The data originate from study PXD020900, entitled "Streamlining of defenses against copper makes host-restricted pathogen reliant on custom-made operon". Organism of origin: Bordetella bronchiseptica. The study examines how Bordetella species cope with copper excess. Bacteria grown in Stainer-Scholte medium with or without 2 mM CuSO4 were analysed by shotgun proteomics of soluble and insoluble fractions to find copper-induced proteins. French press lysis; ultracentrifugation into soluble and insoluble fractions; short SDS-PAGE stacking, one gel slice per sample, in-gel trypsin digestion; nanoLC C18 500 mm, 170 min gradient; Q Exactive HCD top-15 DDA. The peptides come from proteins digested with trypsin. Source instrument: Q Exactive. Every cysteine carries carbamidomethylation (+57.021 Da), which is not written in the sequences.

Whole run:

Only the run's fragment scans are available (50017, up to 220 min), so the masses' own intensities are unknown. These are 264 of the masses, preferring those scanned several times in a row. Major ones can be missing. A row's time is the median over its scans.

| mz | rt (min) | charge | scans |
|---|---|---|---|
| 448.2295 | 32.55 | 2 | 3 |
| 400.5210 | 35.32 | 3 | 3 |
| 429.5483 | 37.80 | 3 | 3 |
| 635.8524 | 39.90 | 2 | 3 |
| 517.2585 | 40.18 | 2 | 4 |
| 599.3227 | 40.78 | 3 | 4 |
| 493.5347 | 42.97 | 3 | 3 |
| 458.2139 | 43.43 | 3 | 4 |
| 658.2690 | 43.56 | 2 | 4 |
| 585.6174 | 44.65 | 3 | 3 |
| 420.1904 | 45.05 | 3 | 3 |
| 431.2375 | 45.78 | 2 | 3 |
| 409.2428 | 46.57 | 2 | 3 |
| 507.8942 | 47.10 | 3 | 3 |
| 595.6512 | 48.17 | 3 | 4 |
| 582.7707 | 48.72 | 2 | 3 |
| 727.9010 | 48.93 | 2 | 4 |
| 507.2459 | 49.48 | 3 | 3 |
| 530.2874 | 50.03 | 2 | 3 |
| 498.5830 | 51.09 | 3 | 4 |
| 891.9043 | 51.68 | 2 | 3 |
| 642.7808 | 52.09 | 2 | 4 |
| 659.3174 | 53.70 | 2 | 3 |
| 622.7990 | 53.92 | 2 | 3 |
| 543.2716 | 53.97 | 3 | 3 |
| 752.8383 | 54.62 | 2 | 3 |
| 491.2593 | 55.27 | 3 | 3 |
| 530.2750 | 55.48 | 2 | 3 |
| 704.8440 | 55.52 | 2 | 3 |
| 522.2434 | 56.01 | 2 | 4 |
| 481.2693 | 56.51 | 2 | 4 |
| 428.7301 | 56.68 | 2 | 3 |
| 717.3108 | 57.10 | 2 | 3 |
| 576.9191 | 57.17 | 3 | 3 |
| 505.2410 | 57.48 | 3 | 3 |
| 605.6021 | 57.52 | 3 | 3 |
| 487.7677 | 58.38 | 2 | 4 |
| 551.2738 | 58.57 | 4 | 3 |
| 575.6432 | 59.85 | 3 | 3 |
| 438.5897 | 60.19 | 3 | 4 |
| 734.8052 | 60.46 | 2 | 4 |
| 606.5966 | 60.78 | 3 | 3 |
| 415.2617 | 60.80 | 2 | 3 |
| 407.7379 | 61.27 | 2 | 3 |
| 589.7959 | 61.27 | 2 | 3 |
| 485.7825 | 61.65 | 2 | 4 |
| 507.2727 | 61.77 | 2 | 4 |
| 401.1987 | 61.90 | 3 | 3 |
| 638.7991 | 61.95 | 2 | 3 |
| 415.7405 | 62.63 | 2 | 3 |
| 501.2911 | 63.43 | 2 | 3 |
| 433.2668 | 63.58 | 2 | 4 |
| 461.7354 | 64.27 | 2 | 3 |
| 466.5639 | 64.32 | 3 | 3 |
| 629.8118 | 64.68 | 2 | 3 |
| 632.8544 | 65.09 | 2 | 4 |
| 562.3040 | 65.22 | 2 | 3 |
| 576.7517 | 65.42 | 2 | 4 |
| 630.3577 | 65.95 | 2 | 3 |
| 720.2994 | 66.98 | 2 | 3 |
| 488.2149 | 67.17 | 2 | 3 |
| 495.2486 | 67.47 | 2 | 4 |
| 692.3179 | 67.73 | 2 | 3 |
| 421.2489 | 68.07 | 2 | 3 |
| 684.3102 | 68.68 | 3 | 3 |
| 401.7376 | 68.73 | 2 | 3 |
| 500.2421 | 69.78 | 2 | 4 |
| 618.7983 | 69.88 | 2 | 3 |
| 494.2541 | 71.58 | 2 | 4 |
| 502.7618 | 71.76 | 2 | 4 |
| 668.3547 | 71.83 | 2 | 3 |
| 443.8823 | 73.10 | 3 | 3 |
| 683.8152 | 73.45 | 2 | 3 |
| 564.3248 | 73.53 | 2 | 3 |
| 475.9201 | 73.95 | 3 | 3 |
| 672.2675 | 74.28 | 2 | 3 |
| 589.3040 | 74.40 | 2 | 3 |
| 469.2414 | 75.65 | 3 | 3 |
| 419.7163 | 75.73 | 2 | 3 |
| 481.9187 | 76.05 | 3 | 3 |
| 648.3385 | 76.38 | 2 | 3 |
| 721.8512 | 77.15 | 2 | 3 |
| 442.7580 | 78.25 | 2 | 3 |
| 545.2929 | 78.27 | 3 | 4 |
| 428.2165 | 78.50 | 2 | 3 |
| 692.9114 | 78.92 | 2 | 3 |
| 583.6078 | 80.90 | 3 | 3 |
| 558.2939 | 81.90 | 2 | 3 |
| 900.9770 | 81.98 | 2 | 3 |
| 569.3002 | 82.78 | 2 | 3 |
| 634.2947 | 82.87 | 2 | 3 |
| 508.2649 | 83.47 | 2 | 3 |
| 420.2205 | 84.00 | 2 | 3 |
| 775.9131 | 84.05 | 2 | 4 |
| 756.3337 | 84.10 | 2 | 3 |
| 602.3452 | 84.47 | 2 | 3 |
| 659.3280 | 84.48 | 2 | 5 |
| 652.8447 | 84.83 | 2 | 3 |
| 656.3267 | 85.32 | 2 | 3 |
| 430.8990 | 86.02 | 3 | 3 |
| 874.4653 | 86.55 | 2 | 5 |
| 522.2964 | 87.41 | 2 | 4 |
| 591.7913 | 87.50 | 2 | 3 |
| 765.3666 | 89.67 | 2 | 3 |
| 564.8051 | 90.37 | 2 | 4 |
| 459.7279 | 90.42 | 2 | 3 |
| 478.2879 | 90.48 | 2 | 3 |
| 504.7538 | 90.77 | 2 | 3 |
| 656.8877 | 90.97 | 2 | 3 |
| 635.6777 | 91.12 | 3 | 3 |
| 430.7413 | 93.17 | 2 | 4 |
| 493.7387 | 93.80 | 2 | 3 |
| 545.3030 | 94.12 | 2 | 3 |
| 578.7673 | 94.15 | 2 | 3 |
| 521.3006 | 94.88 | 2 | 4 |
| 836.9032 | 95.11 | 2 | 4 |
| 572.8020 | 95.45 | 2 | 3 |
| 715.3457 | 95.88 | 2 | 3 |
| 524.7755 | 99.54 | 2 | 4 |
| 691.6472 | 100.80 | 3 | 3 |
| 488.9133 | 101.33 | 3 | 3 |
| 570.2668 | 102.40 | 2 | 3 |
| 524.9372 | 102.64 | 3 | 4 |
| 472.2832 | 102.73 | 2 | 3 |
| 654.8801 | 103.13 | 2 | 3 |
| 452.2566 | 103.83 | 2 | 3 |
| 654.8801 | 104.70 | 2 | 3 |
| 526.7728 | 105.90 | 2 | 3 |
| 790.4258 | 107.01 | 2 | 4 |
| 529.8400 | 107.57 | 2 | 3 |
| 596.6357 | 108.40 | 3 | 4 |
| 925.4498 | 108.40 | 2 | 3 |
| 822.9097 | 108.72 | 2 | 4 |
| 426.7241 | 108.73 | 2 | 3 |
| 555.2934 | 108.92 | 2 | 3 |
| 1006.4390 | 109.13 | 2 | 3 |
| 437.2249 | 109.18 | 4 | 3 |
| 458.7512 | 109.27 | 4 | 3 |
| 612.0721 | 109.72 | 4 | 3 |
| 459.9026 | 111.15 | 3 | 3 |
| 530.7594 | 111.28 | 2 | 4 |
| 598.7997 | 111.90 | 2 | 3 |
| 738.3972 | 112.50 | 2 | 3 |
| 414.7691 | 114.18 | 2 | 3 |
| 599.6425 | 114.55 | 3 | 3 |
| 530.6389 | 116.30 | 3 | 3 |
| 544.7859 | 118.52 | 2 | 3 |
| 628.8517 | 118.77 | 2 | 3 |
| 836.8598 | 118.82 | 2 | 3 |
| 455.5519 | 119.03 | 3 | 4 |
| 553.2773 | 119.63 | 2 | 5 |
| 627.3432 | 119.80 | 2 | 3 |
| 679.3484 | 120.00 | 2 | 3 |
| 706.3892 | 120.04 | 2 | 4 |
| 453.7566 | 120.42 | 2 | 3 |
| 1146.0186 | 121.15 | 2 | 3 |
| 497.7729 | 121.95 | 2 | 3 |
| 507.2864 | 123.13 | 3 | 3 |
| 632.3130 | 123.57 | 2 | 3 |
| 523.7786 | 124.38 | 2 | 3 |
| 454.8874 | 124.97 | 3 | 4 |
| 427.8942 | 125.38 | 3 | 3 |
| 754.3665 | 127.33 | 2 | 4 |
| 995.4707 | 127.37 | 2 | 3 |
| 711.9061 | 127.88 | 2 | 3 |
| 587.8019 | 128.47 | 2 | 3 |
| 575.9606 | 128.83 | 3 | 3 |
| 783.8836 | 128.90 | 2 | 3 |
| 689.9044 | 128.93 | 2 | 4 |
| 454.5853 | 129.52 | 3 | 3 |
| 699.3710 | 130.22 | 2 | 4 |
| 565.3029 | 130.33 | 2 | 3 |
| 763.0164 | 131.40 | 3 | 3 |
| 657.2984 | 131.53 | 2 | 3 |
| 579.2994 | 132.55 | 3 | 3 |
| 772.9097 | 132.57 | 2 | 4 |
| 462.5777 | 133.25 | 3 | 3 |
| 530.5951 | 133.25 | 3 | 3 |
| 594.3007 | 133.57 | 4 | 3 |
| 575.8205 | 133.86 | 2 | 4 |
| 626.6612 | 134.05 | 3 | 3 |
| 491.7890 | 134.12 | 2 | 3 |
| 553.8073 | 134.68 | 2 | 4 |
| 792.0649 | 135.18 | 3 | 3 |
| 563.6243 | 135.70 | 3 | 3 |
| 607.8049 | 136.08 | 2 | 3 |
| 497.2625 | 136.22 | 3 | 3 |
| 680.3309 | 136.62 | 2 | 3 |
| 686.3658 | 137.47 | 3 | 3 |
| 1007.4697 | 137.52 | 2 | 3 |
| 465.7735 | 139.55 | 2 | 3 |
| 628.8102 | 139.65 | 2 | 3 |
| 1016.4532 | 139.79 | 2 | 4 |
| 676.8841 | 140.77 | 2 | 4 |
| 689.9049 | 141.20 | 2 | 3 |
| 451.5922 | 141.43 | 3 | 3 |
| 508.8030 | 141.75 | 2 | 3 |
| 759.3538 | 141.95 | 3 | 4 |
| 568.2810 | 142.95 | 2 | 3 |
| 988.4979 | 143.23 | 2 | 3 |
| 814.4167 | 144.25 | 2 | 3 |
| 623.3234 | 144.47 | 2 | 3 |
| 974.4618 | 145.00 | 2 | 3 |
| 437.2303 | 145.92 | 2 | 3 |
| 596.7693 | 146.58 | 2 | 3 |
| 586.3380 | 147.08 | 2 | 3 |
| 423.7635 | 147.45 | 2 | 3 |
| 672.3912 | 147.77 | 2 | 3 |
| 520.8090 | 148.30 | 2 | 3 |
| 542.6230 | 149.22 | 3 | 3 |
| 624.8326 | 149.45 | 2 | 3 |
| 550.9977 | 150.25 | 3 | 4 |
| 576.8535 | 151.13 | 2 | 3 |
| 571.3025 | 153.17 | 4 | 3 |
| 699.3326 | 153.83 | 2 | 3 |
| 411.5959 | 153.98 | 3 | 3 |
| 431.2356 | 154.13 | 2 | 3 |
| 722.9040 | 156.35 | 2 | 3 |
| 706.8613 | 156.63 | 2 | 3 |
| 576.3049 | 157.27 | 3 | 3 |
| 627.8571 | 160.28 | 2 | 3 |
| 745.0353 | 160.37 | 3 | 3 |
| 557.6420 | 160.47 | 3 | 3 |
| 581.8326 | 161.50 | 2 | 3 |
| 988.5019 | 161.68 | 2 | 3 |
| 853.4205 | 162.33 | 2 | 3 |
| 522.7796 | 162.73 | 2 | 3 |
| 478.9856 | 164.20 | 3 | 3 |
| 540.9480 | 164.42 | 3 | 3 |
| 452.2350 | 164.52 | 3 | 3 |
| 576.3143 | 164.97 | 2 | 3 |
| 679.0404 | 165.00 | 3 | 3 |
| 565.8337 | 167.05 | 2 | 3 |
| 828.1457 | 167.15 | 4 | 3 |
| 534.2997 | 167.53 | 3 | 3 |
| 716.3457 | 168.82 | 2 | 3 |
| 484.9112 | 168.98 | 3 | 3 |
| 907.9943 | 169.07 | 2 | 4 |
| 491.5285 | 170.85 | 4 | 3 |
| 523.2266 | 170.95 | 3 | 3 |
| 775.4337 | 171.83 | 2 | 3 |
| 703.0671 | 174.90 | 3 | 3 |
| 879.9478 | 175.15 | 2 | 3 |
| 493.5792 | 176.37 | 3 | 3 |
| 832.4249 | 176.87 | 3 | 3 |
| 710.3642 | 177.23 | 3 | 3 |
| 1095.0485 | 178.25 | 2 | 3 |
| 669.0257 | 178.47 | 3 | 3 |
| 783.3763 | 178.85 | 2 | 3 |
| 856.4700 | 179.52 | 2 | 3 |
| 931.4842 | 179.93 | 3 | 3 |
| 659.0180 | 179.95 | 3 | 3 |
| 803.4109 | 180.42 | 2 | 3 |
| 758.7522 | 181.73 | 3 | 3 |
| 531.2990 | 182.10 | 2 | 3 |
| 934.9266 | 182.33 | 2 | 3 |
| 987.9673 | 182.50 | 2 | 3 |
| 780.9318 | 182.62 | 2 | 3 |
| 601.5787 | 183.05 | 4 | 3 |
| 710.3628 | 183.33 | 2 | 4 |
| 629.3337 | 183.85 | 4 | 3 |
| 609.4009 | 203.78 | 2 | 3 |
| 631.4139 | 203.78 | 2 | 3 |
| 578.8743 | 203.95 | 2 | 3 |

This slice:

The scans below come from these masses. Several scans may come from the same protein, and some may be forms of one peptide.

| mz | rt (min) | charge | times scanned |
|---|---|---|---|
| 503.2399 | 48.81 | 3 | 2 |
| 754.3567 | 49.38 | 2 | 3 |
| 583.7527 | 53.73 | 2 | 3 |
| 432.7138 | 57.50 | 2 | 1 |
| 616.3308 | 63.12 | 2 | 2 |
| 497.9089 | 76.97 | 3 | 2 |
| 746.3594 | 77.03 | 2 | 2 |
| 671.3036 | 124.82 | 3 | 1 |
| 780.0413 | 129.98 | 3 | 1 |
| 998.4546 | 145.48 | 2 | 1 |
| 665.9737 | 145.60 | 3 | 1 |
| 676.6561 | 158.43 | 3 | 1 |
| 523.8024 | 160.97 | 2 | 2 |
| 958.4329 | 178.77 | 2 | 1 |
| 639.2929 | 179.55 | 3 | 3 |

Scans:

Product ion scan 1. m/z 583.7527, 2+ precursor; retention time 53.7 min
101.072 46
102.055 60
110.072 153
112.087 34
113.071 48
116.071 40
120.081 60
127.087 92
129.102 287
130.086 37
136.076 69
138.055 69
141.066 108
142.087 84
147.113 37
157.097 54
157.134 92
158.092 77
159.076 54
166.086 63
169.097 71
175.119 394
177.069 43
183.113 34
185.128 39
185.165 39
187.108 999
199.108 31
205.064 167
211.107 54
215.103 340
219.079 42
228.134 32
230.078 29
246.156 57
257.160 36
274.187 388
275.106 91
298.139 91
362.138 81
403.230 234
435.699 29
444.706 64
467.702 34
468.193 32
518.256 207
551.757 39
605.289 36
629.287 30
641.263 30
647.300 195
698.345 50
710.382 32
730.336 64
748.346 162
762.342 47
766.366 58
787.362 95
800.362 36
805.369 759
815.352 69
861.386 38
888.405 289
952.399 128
Peak identities: 102.06 (imm E); 112.09 (imm R-NH3); 141.07 (internal GT-H2O); 158.09 (y1-NH3); 159.08 (internal GT); 175.12 (y1); 177.07 (internal M[Oxidation]G-CO); 187.11 (a2); 205.06 (internal M[Oxidation]G); 215.10 (b2); 257.16 (y2-NH3); 274.19 (y2); 298.14 (b3-CH4SO); 362.14 (b3); 403.23 (y3); 467.70 (y8-H2O++); 468.19 (y8-NH3++); 518.26 (y4); 551.76 (parent-CH4SO++); 629.29 (y5-H2O); 647.30 (y5); 730.34 (y6-H2O); 748.35 (y6); 787.36 (y7-H2O); 805.37 (y7); 888.41 (y8-CH4SO); 952.40 (y8)
Best candidate: DVM[Oxidation]GTEDEVR (almost certain)
Protein: L-ectoine synthase (ectC, Q7WHI9)

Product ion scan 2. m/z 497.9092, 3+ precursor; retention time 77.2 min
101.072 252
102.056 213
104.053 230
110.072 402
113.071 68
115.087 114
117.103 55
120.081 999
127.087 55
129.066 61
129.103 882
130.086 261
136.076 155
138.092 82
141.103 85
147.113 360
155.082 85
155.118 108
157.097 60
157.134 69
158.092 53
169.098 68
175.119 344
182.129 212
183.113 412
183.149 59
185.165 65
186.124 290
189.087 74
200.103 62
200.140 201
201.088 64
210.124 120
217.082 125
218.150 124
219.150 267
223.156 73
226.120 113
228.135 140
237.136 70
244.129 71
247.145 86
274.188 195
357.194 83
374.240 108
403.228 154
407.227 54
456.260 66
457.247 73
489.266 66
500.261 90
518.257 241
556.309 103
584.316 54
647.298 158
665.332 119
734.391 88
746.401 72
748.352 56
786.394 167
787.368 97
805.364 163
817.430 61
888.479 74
Against scan 1, this peptide measures about 325.21 Da heavier. Recurring here: that scan's y1, y2, y3, y4, y5, y6 and y7.
Peak identities: 102.06 (imm E); 104.05 (imm M); 158.09 (y1-NH3); 175.12 (y1); 186.12 (a2); 274.19 (y2); 403.23 (y3); 457.25 (b4); 518.26 (y4); 556.31 (b5); 647.30 (y5); 748.35 (y6); 787.37 (y7-H2O); 805.36 (y7)
Best candidate: NVKDVMGTEDEVR (almost certain)
Protein: L-ectoine synthase (ectC, Q7WHI9)
Probably mixed in: QVFVQAAEKDGVAK [z=3] - 147.11 (y1); 218.15 (y2); 228.14 (b2); 374.24 (y4); 489.27 (y5); 746.40 (y7); 888.48 (y9)

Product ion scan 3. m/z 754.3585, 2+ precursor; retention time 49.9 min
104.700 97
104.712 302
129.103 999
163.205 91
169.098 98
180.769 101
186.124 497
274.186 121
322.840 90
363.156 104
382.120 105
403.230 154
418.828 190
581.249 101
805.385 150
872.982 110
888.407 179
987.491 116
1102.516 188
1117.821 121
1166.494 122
Peak identities: 186.12 (a2); 274.19 (y2); 403.23 (y3); 888.41 (y8-CH4SO); 1166.49 (y10)
Best candidate: NVKDVM[Oxidation]GTEDEVR (highly likely)
Protein: L-ectoine synthase (ectC, Q7WHI9)

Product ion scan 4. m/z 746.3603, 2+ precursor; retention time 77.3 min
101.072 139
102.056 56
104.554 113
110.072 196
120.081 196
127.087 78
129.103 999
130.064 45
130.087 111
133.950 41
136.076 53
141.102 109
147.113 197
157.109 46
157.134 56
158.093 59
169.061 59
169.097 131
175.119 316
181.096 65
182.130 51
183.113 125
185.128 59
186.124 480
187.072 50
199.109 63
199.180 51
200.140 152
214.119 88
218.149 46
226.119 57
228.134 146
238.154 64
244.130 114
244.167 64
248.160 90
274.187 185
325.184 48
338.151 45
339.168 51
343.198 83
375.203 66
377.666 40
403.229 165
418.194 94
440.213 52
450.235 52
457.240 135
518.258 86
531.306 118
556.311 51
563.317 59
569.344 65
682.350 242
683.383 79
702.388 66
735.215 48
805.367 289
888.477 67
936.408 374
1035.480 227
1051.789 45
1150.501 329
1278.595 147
The same neutral mass as scan 2, at another charge and at about the same time. The peaks in common include scan 2's b4, b5, y1, y2, y3, y4 and y7.
Peak identities: 102.06 (imm E); 157.11 (y1-H2O); 158.09 (y1-NH3); 175.12 (y1); 186.12 (a2); 214.12 (b2); 274.19 (y2); 325.18 (b3-NH3); 343.20 (internal VKD); 403.23 (y3); 440.21 (b4-NH3); 457.24 (b4); 518.26 (y4); 556.31 (b5); 805.37 (y7); 936.41 (y8); 1035.48 (y9); 1150.50 (y10); 1278.60 (y11)
Best candidate: NVKDVMGTEDEVR (almost certain)
Protein: L-ectoine synthase (ectC, Q7WHI9)

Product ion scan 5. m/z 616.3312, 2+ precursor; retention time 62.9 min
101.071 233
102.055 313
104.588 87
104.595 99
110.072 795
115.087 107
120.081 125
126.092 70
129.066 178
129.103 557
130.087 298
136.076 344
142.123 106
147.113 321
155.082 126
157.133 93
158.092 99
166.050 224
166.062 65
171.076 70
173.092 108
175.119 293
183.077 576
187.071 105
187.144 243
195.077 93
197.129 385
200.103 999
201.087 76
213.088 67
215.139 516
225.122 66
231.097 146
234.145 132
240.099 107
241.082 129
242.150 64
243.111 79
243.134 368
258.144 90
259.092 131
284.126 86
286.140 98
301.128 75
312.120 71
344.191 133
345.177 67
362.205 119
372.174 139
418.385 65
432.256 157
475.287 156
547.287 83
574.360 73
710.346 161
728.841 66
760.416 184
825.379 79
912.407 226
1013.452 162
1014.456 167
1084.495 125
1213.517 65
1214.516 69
Peak identities: 101.07 (imm Q); 102.06 (imm E); 129.10 (y1-H2O); 130.09 (y1-NH3); 147.11 (y1); 187.14 (a2); 197.13 (b2-H2O); 215.14 (b2); 234.15 (y2); 286.14 (internal GEV); 344.19 (y3-H2O); 345.18 (y3-NH3); 362.21 (y3); 475.29 (y4); 574.36 (y5); 760.42 (y7)
Best candidate: LTEQGEVIQSK (almost certain)
Protein: Phosphoenolpyruvate carboxylase (ppc, Q7WQB3)

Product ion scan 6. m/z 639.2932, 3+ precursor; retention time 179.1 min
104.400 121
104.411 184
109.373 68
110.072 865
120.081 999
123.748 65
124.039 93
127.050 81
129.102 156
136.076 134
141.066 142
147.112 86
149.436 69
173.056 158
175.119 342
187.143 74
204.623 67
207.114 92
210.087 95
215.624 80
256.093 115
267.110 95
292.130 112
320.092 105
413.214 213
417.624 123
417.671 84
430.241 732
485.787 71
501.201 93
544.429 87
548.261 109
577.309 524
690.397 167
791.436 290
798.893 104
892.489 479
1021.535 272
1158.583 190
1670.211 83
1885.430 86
Peak identities: 110.07 (imm H); 120.08 (imm F); 173.06 (b2); 175.12 (y1); 215.62 (y4++); 256.09 (b3-CH4SO); 267.11 (internal HE); 292.13 (internal GFS); 320.09 (b3); 413.21 (y4-NH3); 430.24 (y4); 577.31 (y5); 690.40 (y6); 791.44 (y7); 798.89 (y14++); 892.49 (y8); 1021.54 (y9); 1158.58 (y10)
Best candidate: DGM[Oxidation]GFSFHETTIFPGTR (almost certain)
Protein: L-ectoine synthase (ectC, Q7WHI9)

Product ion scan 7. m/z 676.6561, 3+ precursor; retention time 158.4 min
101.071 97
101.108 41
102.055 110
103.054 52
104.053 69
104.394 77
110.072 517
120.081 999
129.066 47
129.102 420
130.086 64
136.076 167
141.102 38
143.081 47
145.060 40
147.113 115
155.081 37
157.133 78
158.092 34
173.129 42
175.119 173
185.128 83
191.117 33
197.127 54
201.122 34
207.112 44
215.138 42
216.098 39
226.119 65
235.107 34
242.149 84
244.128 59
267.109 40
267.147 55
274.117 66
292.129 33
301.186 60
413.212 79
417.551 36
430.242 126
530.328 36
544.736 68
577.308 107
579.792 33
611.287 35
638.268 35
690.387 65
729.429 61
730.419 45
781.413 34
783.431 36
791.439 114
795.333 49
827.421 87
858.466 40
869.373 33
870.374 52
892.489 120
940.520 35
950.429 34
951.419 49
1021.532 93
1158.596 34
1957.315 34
Against scan 6, the neutral mass is about 112.09 Da heavier. Shared peaks include that scan's y1, y4, y5, y6, y7, y8, y9 and y10.
Peak identities: 101.11 (a1); 102.06 (imm E); 104.05 (imm M); 110.07 (imm H); 120.08 (imm F); 155.08 (internal PG); 158.09 (y1-NH3); 175.12 (y1); 197.13 (internal TI-H2O); 207.11 (y4-NH3++); 215.14 (internal TI); 226.12 (b2-H2O); 235.11 (internal FS); 244.13 (b2); 267.11 (internal HE); 274.12 (internal GFS-H2O); 292.13 (internal GFS); 413.21 (y4-NH3); 430.24 (y4); 577.31 (y5); 579.79 (y10++); 690.39 (y6); 791.44 (y7); 870.37 (b8); 892.49 (y8); 950.43 (y17++); 1021.53 (y9); 1158.60 (y10)
Best candidate: KDGMGFSFHETTIFPGTR (almost certain)
Protein: L-ectoine synthase (ectC, Q7WHI9)

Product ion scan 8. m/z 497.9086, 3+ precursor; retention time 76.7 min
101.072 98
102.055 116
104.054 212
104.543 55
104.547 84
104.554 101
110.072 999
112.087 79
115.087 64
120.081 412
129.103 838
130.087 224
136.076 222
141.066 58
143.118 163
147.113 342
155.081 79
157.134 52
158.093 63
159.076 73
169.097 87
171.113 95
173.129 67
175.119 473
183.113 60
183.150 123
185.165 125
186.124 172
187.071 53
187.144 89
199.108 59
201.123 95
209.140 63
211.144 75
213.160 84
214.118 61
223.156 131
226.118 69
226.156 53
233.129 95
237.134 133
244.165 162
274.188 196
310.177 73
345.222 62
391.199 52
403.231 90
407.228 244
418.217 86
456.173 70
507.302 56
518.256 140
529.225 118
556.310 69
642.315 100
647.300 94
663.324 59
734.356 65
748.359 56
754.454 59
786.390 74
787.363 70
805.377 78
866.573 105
Same precursor as scan 2. Recurring here: that scan's b5, y1, y2, y3, y4, y5 and y7.
Peak identities: 102.06 (imm E); 104.05 (imm M); 112.09 (imm R-NH3); 158.09 (y1-NH3); 175.12 (y1); 186.12 (a2); 214.12 (b2); 274.19 (y2); 403.23 (y3); 518.26 (y4); 556.31 (b5); 647.30 (y5); 787.36 (y7-H2O); 805.38 (y7)
Best candidate: NVKDVMGTEDEVR (almost certain)
Protein: L-ectoine synthase (ectC, Q7WHI9)

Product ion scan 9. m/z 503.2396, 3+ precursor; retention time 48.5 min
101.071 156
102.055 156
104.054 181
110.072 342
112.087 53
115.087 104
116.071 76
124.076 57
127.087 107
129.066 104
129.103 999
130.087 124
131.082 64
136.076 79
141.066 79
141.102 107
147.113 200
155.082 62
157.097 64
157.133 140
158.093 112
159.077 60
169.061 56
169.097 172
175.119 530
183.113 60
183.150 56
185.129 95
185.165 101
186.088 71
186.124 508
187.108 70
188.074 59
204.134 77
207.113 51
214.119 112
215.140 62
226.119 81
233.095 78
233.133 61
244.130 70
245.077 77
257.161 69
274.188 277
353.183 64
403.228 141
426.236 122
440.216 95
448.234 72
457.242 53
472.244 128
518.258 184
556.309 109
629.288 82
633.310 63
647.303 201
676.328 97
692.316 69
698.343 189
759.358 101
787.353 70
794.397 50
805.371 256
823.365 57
Relative to scan 4, the neutral mass is about 15.99 Da heavier. Shared peaks include that scan's b2, b4, b5, y1, y2, y3, y4 and y7.
Peak identities: 102.06 (imm E); 104.05 (imm M); 112.09 (imm R-NH3); 158.09 (y1-NH3); 175.12 (y1); 186.12 (a2); 214.12 (b2); 257.16 (y2-NH3); 274.19 (y2); 403.23 (y3); 440.22 (b4-NH3); 457.24 (b4); 518.26 (y4); 556.31 (b5); 629.29 (y5-H2O); 647.30 (y5); 787.35 (y7-H2O); 805.37 (y7)
Best candidate: NVKDVM[Oxidation]GTEDEVR (almost certain)
Protein: L-ectoine synthase (ectC, Q7WHI9)

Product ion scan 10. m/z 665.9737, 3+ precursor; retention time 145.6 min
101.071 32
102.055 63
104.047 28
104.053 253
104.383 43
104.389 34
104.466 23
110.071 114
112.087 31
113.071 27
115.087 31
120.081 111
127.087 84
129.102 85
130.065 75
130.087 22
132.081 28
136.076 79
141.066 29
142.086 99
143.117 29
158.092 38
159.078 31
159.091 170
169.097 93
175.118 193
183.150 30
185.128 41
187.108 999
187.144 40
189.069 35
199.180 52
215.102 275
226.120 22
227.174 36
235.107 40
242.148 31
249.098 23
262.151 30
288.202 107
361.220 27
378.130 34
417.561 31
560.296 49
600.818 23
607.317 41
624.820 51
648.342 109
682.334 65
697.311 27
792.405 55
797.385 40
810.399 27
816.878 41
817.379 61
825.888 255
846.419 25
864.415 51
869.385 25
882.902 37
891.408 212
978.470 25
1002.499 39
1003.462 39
Peak identities: 102.06 (imm E); 104.05 (imm M); 112.09 (imm R-NH3); 141.07 (internal GT-H2O); 158.09 (y1-NH3); 159.08 (internal GT); 159.09 (imm W); 175.12 (y1); 187.11 (a2); 189.07 (internal MG); 215.10 (b2); 262.15 (y2); 361.22 (y3); 560.30 (y9++); 624.82 (y10++); 648.34 (y5); 682.33 (y11++); 797.39 (y13++); 816.88 (y14-H2O++); 817.38 (y14-NH3++); 825.89 (y14++); 846.42 (y7-H2O); 864.42 (y7); 882.90 (y15-NH3++); 891.41 (y15++); 1002.50 (y8-H2O)
Best candidate: DVMGTEDEVRTDTWVSR (almost certain)
Protein: L-ectoine synthase (ectC, Q7WHI9)

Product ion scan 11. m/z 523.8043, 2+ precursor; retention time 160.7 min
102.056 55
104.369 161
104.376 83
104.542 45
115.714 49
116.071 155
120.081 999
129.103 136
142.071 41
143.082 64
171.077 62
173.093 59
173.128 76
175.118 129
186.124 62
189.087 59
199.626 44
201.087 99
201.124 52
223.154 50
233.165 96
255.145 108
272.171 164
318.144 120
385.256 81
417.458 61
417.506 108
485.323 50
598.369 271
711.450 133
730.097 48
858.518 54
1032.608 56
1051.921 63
Peak identities: 120.08 (imm F); 171.08 (b2-H2O); 175.12 (y1); 189.09 (b2); 255.15 (y2-NH3); 272.17 (y2); 318.14 (b3-H2O); 385.26 (y3); 598.37 (y5); 711.45 (y6); 858.52 (y7)
Best candidate: STFLNVIPR (almost certain)
Protein: Phosphoenolpyruvate carboxylase (ppc, Q7WQB3)

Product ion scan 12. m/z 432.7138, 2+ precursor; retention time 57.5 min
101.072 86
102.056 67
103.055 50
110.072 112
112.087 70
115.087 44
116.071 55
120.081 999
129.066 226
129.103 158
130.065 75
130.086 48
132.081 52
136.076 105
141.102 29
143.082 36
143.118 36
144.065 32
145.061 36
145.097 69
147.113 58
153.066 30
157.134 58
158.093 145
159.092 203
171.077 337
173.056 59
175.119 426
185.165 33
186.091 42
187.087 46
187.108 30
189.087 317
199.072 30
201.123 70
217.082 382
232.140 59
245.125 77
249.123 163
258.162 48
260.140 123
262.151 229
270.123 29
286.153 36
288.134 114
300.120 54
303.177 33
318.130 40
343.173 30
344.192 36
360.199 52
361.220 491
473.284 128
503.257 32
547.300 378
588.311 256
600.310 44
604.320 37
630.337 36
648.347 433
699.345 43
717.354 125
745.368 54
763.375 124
Compared with scan 10, this peptide measures about 1131.49 Da lighter. Shared peaks include that scan's y1, y2, y3 and y5.
Peak identities: 112.09 (imm R-NH3); 158.09 (y1-NH3); 159.09 (imm W); 175.12 (y1); 187.11 (internal VS); 189.09 (a2); 199.07 (b2-H2O); 217.08 (b2); 245.13 (y2-NH3); 258.16 (internal WV-CO); 260.14 (internal TW-CO); 262.15 (y2); 270.12 (internal TW-H2O); 286.15 (internal WV); 288.13 (internal TW); 300.12 (b3-H2O); 318.13 (b3); 344.19 (y3-NH3); 361.22 (y3); 547.30 (y4); 630.34 (y5-H2O); 648.35 (y5); 745.37 (y6-H2O); 763.38 (y6)
Best candidate: TDTWVSR (almost certain)
Protein: L-ectoine synthase (ectC, Q7WHI9)

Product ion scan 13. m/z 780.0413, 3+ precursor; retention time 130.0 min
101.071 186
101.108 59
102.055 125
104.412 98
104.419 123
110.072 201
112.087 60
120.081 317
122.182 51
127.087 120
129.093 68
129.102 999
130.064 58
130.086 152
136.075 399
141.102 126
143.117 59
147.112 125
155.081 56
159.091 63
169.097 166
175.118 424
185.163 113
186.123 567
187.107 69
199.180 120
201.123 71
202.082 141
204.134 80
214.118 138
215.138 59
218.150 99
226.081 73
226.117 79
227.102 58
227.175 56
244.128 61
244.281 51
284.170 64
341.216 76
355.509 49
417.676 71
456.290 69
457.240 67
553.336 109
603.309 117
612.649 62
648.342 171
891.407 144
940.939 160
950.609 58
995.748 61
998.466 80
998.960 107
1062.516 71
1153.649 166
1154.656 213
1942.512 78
Peak identities: 101.11 (imm K); 102.06 (imm E); 112.09 (imm R-NH3); 159.09 (imm W); 175.12 (y1); 186.12 (a2); 214.12 (b2); 457.24 (b4); 648.34 (y5); 891.41 (y15++); 940.94 (y16++); 998.47 (y17++); 998.96 (y17++ isotope); 1062.52 (y18++)
Best candidate: NVKDVMGTEDEVRTDTWVSR via the M+1 peak (highly likely)
Protein: L-ectoine synthase (ectC, Q7WHI9)

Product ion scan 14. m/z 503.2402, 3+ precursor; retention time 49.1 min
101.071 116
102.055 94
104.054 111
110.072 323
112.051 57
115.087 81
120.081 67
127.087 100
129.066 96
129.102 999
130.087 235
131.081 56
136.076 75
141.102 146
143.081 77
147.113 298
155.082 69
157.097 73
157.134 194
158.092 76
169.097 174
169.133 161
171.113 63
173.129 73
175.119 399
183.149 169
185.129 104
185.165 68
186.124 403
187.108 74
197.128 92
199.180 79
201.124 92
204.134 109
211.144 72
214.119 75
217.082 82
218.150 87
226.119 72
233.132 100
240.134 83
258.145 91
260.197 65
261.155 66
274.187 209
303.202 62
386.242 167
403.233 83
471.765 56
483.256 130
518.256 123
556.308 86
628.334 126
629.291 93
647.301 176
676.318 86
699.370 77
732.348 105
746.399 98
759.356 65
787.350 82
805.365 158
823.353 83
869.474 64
Same precursor as scan 9. The peaks in common include scan 9's b2, b5, y1, y2, y3, y4, y5 and y7.
Peak identities: 102.06 (imm E); 104.05 (imm M); 158.09 (y1-NH3); 175.12 (y1); 186.12 (a2); 214.12 (b2); 274.19 (y2); 403.23 (y3); 518.26 (y4); 556.31 (b5); 629.29 (y5-H2O); 647.30 (y5); 787.35 (y7-H2O); 805.37 (y7)
Best candidate: NVKDVM[Oxidation]GTEDEVR (almost certain)
Protein: L-ectoine synthase (ectC, Q7WHI9)

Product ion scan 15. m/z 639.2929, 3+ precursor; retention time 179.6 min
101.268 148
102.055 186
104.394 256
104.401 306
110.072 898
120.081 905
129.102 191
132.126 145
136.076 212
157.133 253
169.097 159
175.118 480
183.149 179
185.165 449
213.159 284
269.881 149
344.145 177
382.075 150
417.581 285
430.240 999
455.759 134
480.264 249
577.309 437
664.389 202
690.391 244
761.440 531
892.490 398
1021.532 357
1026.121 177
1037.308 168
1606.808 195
Same precursor as scan 6. Shared peaks include scan 6's y1, y4, y5, y6, y8 and y9.
Peak identities: 102.06 (imm E); 110.07 (imm H); 120.08 (imm F); 175.12 (y1); 430.24 (y4); 577.31 (y5); 690.39 (y6); 892.49 (y8); 1021.53 (y9)
Best candidate: DGM[Oxidation]GFSFHETTIFPGTR (highly likely)
Protein: L-ectoine synthase (ectC, Q7WHI9)

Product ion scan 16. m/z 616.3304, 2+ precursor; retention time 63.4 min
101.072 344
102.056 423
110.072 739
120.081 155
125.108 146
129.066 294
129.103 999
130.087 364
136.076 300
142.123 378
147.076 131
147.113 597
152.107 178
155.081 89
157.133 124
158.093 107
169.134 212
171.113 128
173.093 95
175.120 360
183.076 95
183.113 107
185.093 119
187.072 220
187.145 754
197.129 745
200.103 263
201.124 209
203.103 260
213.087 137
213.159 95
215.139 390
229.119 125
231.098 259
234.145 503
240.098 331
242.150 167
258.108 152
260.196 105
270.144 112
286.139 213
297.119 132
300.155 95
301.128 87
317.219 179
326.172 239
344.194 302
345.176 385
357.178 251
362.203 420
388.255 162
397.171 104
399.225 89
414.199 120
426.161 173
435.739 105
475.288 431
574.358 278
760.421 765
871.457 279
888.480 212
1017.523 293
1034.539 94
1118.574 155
The same precursor as scan 5. Recurring here: scan 5's b2, y1, y2, y3, y4, y5 and y7.
Peak identities: 101.07 (imm Q); 102.06 (imm E); 129.10 (y1-H2O); 130.09 (y1-NH3); 147.11 (y1); 187.07 (internal GE); 187.15 (a2); 197.13 (b2-H2O); 201.12 (internal EV-CO); 203.10 (internal TE-CO); 213.09 (internal TE-H2O); 213.16 (internal VI); 215.14 (b2); 229.12 (internal EV); 231.10 (internal TE); 234.15 (y2); 240.10 (internal EQ-H2O); 242.15 (internal IQ); 258.11 (internal EQ); 286.14 (internal GEV); 326.17 (b3-H2O); 344.19 (y3-H2O); 345.18 (y3-NH3); 362.20 (y3); 399.23 (internal GEVI); 414.20 (internal QGEV); 435.74 (y8-H2O++); 475.29 (y4); 574.36 (y5); 760.42 (y7); 871.46 (y8-NH3); 888.48 (y8); 1017.52 (y9); 1118.57 (y10)
Best candidate: LTEQGEVIQSK (almost certain)
Protein: Phosphoenolpyruvate carboxylase (ppc, Q7WQB3)

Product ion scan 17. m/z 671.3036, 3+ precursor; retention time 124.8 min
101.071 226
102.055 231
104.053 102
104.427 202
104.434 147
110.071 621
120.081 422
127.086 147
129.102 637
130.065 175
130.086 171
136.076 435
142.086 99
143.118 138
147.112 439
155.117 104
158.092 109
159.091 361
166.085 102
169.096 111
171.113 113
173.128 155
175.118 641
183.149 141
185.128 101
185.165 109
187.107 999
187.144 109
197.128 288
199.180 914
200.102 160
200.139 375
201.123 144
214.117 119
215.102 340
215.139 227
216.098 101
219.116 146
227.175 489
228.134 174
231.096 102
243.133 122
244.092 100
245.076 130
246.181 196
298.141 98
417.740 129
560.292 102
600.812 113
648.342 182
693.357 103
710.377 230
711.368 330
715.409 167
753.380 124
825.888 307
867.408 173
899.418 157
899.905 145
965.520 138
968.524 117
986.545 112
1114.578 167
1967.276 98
Against scan 10, the neutral mass is about 15.99 Da heavier. Recurring here: that scan's b2, y1, y5, y9++ and y14++. Shifted by that mass, divided by the ion's charge: that scan's y15++ to 899.42.
Peak identities: 102.06 (imm E); 104.05 (imm M); 158.09 (y1-NH3); 159.09 (imm W); 175.12 (y1); 187.11 (a2); 215.10 (b2); 298.14 (b3-CH4SO); 560.29 (y9++); 648.34 (y5); 825.89 (y14++); 867.41 (y15-CH4SO++); 899.42 (y15++)
Best candidate: DVM[Oxidation]GTEDEVRTDTWVSR (highly likely)
Protein: L-ectoine synthase (ectC, Q7WHI9)

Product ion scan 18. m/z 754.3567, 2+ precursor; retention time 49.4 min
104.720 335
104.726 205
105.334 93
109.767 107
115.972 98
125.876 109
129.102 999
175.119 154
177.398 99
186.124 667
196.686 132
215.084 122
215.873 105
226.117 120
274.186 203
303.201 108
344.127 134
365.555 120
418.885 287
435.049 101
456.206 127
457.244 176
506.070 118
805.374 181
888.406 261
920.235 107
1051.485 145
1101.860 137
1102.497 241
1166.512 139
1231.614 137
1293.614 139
The same neutral mass as scan 14, in a different charge state and at about the same time. The peaks in common include that scan's y1, y2 and y7.
Peak identities: 175.12 (y1); 186.12 (a2); 274.19 (y2); 457.24 (b4); 805.37 (y7); 888.41 (y8-CH4SO); 1051.49 (y9); 1166.51 (y10)
Best candidate: NVKDVM[Oxidation]GTEDEVR (highly likely)
Protein: L-ectoine synthase (ectC, Q7WHI9)

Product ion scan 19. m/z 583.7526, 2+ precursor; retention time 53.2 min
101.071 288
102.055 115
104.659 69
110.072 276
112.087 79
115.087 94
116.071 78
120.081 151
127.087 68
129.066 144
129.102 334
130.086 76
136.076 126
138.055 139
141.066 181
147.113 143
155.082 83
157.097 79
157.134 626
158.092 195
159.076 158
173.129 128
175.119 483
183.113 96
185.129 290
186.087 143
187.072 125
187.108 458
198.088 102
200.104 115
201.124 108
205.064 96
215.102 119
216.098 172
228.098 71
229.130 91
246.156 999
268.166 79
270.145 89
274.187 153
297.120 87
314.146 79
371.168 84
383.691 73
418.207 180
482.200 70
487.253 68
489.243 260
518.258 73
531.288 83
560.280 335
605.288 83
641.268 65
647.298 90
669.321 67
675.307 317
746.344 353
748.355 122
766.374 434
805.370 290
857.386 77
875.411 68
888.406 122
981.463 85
Same precursor as scan 1. Shared peaks include that scan's b2, y1, y2, y4, y5, y6 and y7.
Peak identities: 102.06 (imm E); 112.09 (imm R-NH3); 158.09 (y1-NH3); 175.12 (y1); 187.11 (a2); 215.10 (b2); 274.19 (y2); 518.26 (y4); 647.30 (y5); 748.36 (y6); 805.37 (y7); 888.41 (y8-CH4SO)
Best candidate: DVM[Oxidation]GTEDEVR (almost certain)
Protein: L-ectoine synthase (ectC, Q7WHI9)

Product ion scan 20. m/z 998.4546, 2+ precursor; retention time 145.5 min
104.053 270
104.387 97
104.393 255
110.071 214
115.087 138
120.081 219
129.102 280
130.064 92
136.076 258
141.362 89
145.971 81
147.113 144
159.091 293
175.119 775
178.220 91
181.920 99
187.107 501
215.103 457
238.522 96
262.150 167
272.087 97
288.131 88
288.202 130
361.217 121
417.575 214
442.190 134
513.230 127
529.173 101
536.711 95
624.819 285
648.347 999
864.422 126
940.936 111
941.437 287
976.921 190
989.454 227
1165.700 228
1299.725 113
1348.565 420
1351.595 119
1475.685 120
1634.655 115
Same neutral mass as scan 10, in a different charge state and at about the same time. Recurring here: scan 10's b2, y1, y2, y3, y5, y7 and y10++.
Peak identities: 104.05 (imm M); 159.09 (imm W); 175.12 (y1); 187.11 (a2); 215.10 (b2); 262.15 (y2); 361.22 (y3); 624.82 (y10++); 648.35 (y5); 864.42 (y7); 940.94 (y16++); 989.45 (parent-H2O++); 1348.57 (b12); 1475.69 (y12-NH3)
Best candidate: DVMGTEDEVRTDTWVSR (almost certain)
Protein: L-ectoine synthase (ectC, Q7WHI9)

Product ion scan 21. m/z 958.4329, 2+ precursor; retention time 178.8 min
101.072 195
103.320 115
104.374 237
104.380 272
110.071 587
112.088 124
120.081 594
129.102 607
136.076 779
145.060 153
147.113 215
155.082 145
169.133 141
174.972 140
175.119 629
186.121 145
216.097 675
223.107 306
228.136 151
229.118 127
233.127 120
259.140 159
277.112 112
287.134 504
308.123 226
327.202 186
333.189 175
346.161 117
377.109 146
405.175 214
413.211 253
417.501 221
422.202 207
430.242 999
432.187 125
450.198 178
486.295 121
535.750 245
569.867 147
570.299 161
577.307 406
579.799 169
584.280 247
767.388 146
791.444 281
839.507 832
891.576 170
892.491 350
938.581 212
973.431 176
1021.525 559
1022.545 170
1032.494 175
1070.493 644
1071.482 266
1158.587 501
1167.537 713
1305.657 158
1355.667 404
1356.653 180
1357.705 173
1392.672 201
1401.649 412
The same neutral mass as scan 15, at another charge. The peaks in common include that scan's y1, y4, y5, y8 and y9.
Peak identities: 110.07 (imm H); 112.09 (imm R-NH3); 120.08 (imm F); 145.06 (a2); 175.12 (y1); 259.14 (y2-NH3); 333.19 (y3); 377.11 (b4); 413.21 (y4-NH3); 430.24 (y4); 577.31 (y5); 579.80 (y10++); 791.44 (y7); 892.49 (y8); 1021.53 (y9); 1158.59 (y10); 1305.66 (y11); 1392.67 (y12)
Best candidate: DGM[Oxidation]GFSFHETTIFPGTR (almost certain)
Protein: L-ectoine synthase (ectC, Q7WHI9)

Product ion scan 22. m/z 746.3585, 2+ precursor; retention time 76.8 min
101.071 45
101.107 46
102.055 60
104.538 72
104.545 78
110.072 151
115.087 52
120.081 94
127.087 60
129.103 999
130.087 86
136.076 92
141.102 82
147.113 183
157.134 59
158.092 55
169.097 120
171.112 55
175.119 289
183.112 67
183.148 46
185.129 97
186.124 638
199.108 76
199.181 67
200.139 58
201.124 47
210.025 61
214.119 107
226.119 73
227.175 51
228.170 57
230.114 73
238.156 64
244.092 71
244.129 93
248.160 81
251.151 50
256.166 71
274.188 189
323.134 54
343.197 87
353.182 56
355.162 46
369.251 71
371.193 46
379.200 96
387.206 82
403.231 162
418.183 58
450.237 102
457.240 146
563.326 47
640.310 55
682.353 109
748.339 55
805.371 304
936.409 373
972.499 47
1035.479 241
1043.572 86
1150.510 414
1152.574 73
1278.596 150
The same neutral mass as scan 8, at another charge and at about the same time. Shared peaks include that scan's b2, y1, y2, y3 and y7.
Peak identities: 101.11 (imm K); 102.06 (imm E); 158.09 (y1-NH3); 175.12 (y1); 186.12 (a2); 214.12 (b2); 228.17 (internal VK); 244.13 (internal KD); 274.19 (y2); 343.20 (internal VKD); 403.23 (y3); 457.24 (b4); 748.34 (y6); 805.37 (y7); 936.41 (y8); 1035.48 (y9); 1150.51 (y10); 1278.60 (y11)
Best candidate: NVKDVMGTEDEVR (almost certain)
Protein: L-ectoine synthase (ectC, Q7WHI9)

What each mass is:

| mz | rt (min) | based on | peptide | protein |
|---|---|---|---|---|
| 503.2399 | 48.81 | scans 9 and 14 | NVKDVM[Oxidation]GTEDEVR | ectC |
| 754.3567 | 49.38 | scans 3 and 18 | NVKDVM[Oxidation]GTEDEVR | ectC |
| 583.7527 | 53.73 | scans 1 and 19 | DVM[Oxidation]GTEDEVR | ectC |
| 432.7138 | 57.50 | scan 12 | TDTWVSR | ectC |
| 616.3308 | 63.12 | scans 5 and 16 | LTEQGEVIQSK | ppc |
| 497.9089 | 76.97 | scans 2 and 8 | NVKDVMGTEDEVR | ectC |
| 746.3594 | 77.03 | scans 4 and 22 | NVKDVMGTEDEVR | ectC |
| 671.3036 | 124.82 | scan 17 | DVM[Oxidation]GTEDEVRTDTWVSR | ectC |
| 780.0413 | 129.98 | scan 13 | NVKDVMGTEDEVRTDTWVSR via the M+1 peak | ectC |
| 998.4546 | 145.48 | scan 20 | DVMGTEDEVRTDTWVSR | ectC |
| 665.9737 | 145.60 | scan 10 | DVMGTEDEVRTDTWVSR | ectC |
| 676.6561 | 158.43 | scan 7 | KDGMGFSFHETTIFPGTR | ectC |
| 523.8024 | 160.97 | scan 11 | STFLNVIPR | ppc |
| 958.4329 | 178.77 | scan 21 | DGM[Oxidation]GFSFHETTIFPGTR | ectC |
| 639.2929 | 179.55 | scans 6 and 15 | DGM[Oxidation]GFSFHETTIFPGTR | ectC |

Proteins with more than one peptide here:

- Scans 1, 2, 3, 4, 6, 7, 8, 9, 10, 12, 13, 14, 15, 17, 18, 19, 20, 21 and 22: 7 peptides of L-ectoine synthase (ectC, Q7WHI9). These scans cover residues 5-24 and 30-47 of its 131 residues.
- Scans 5, 11 and 16: 2 peptides of Phosphoenolpyruvate carboxylase (ppc, Q7WQB3). These scans cover residues 254-262 and 691-701 of its 982 residues.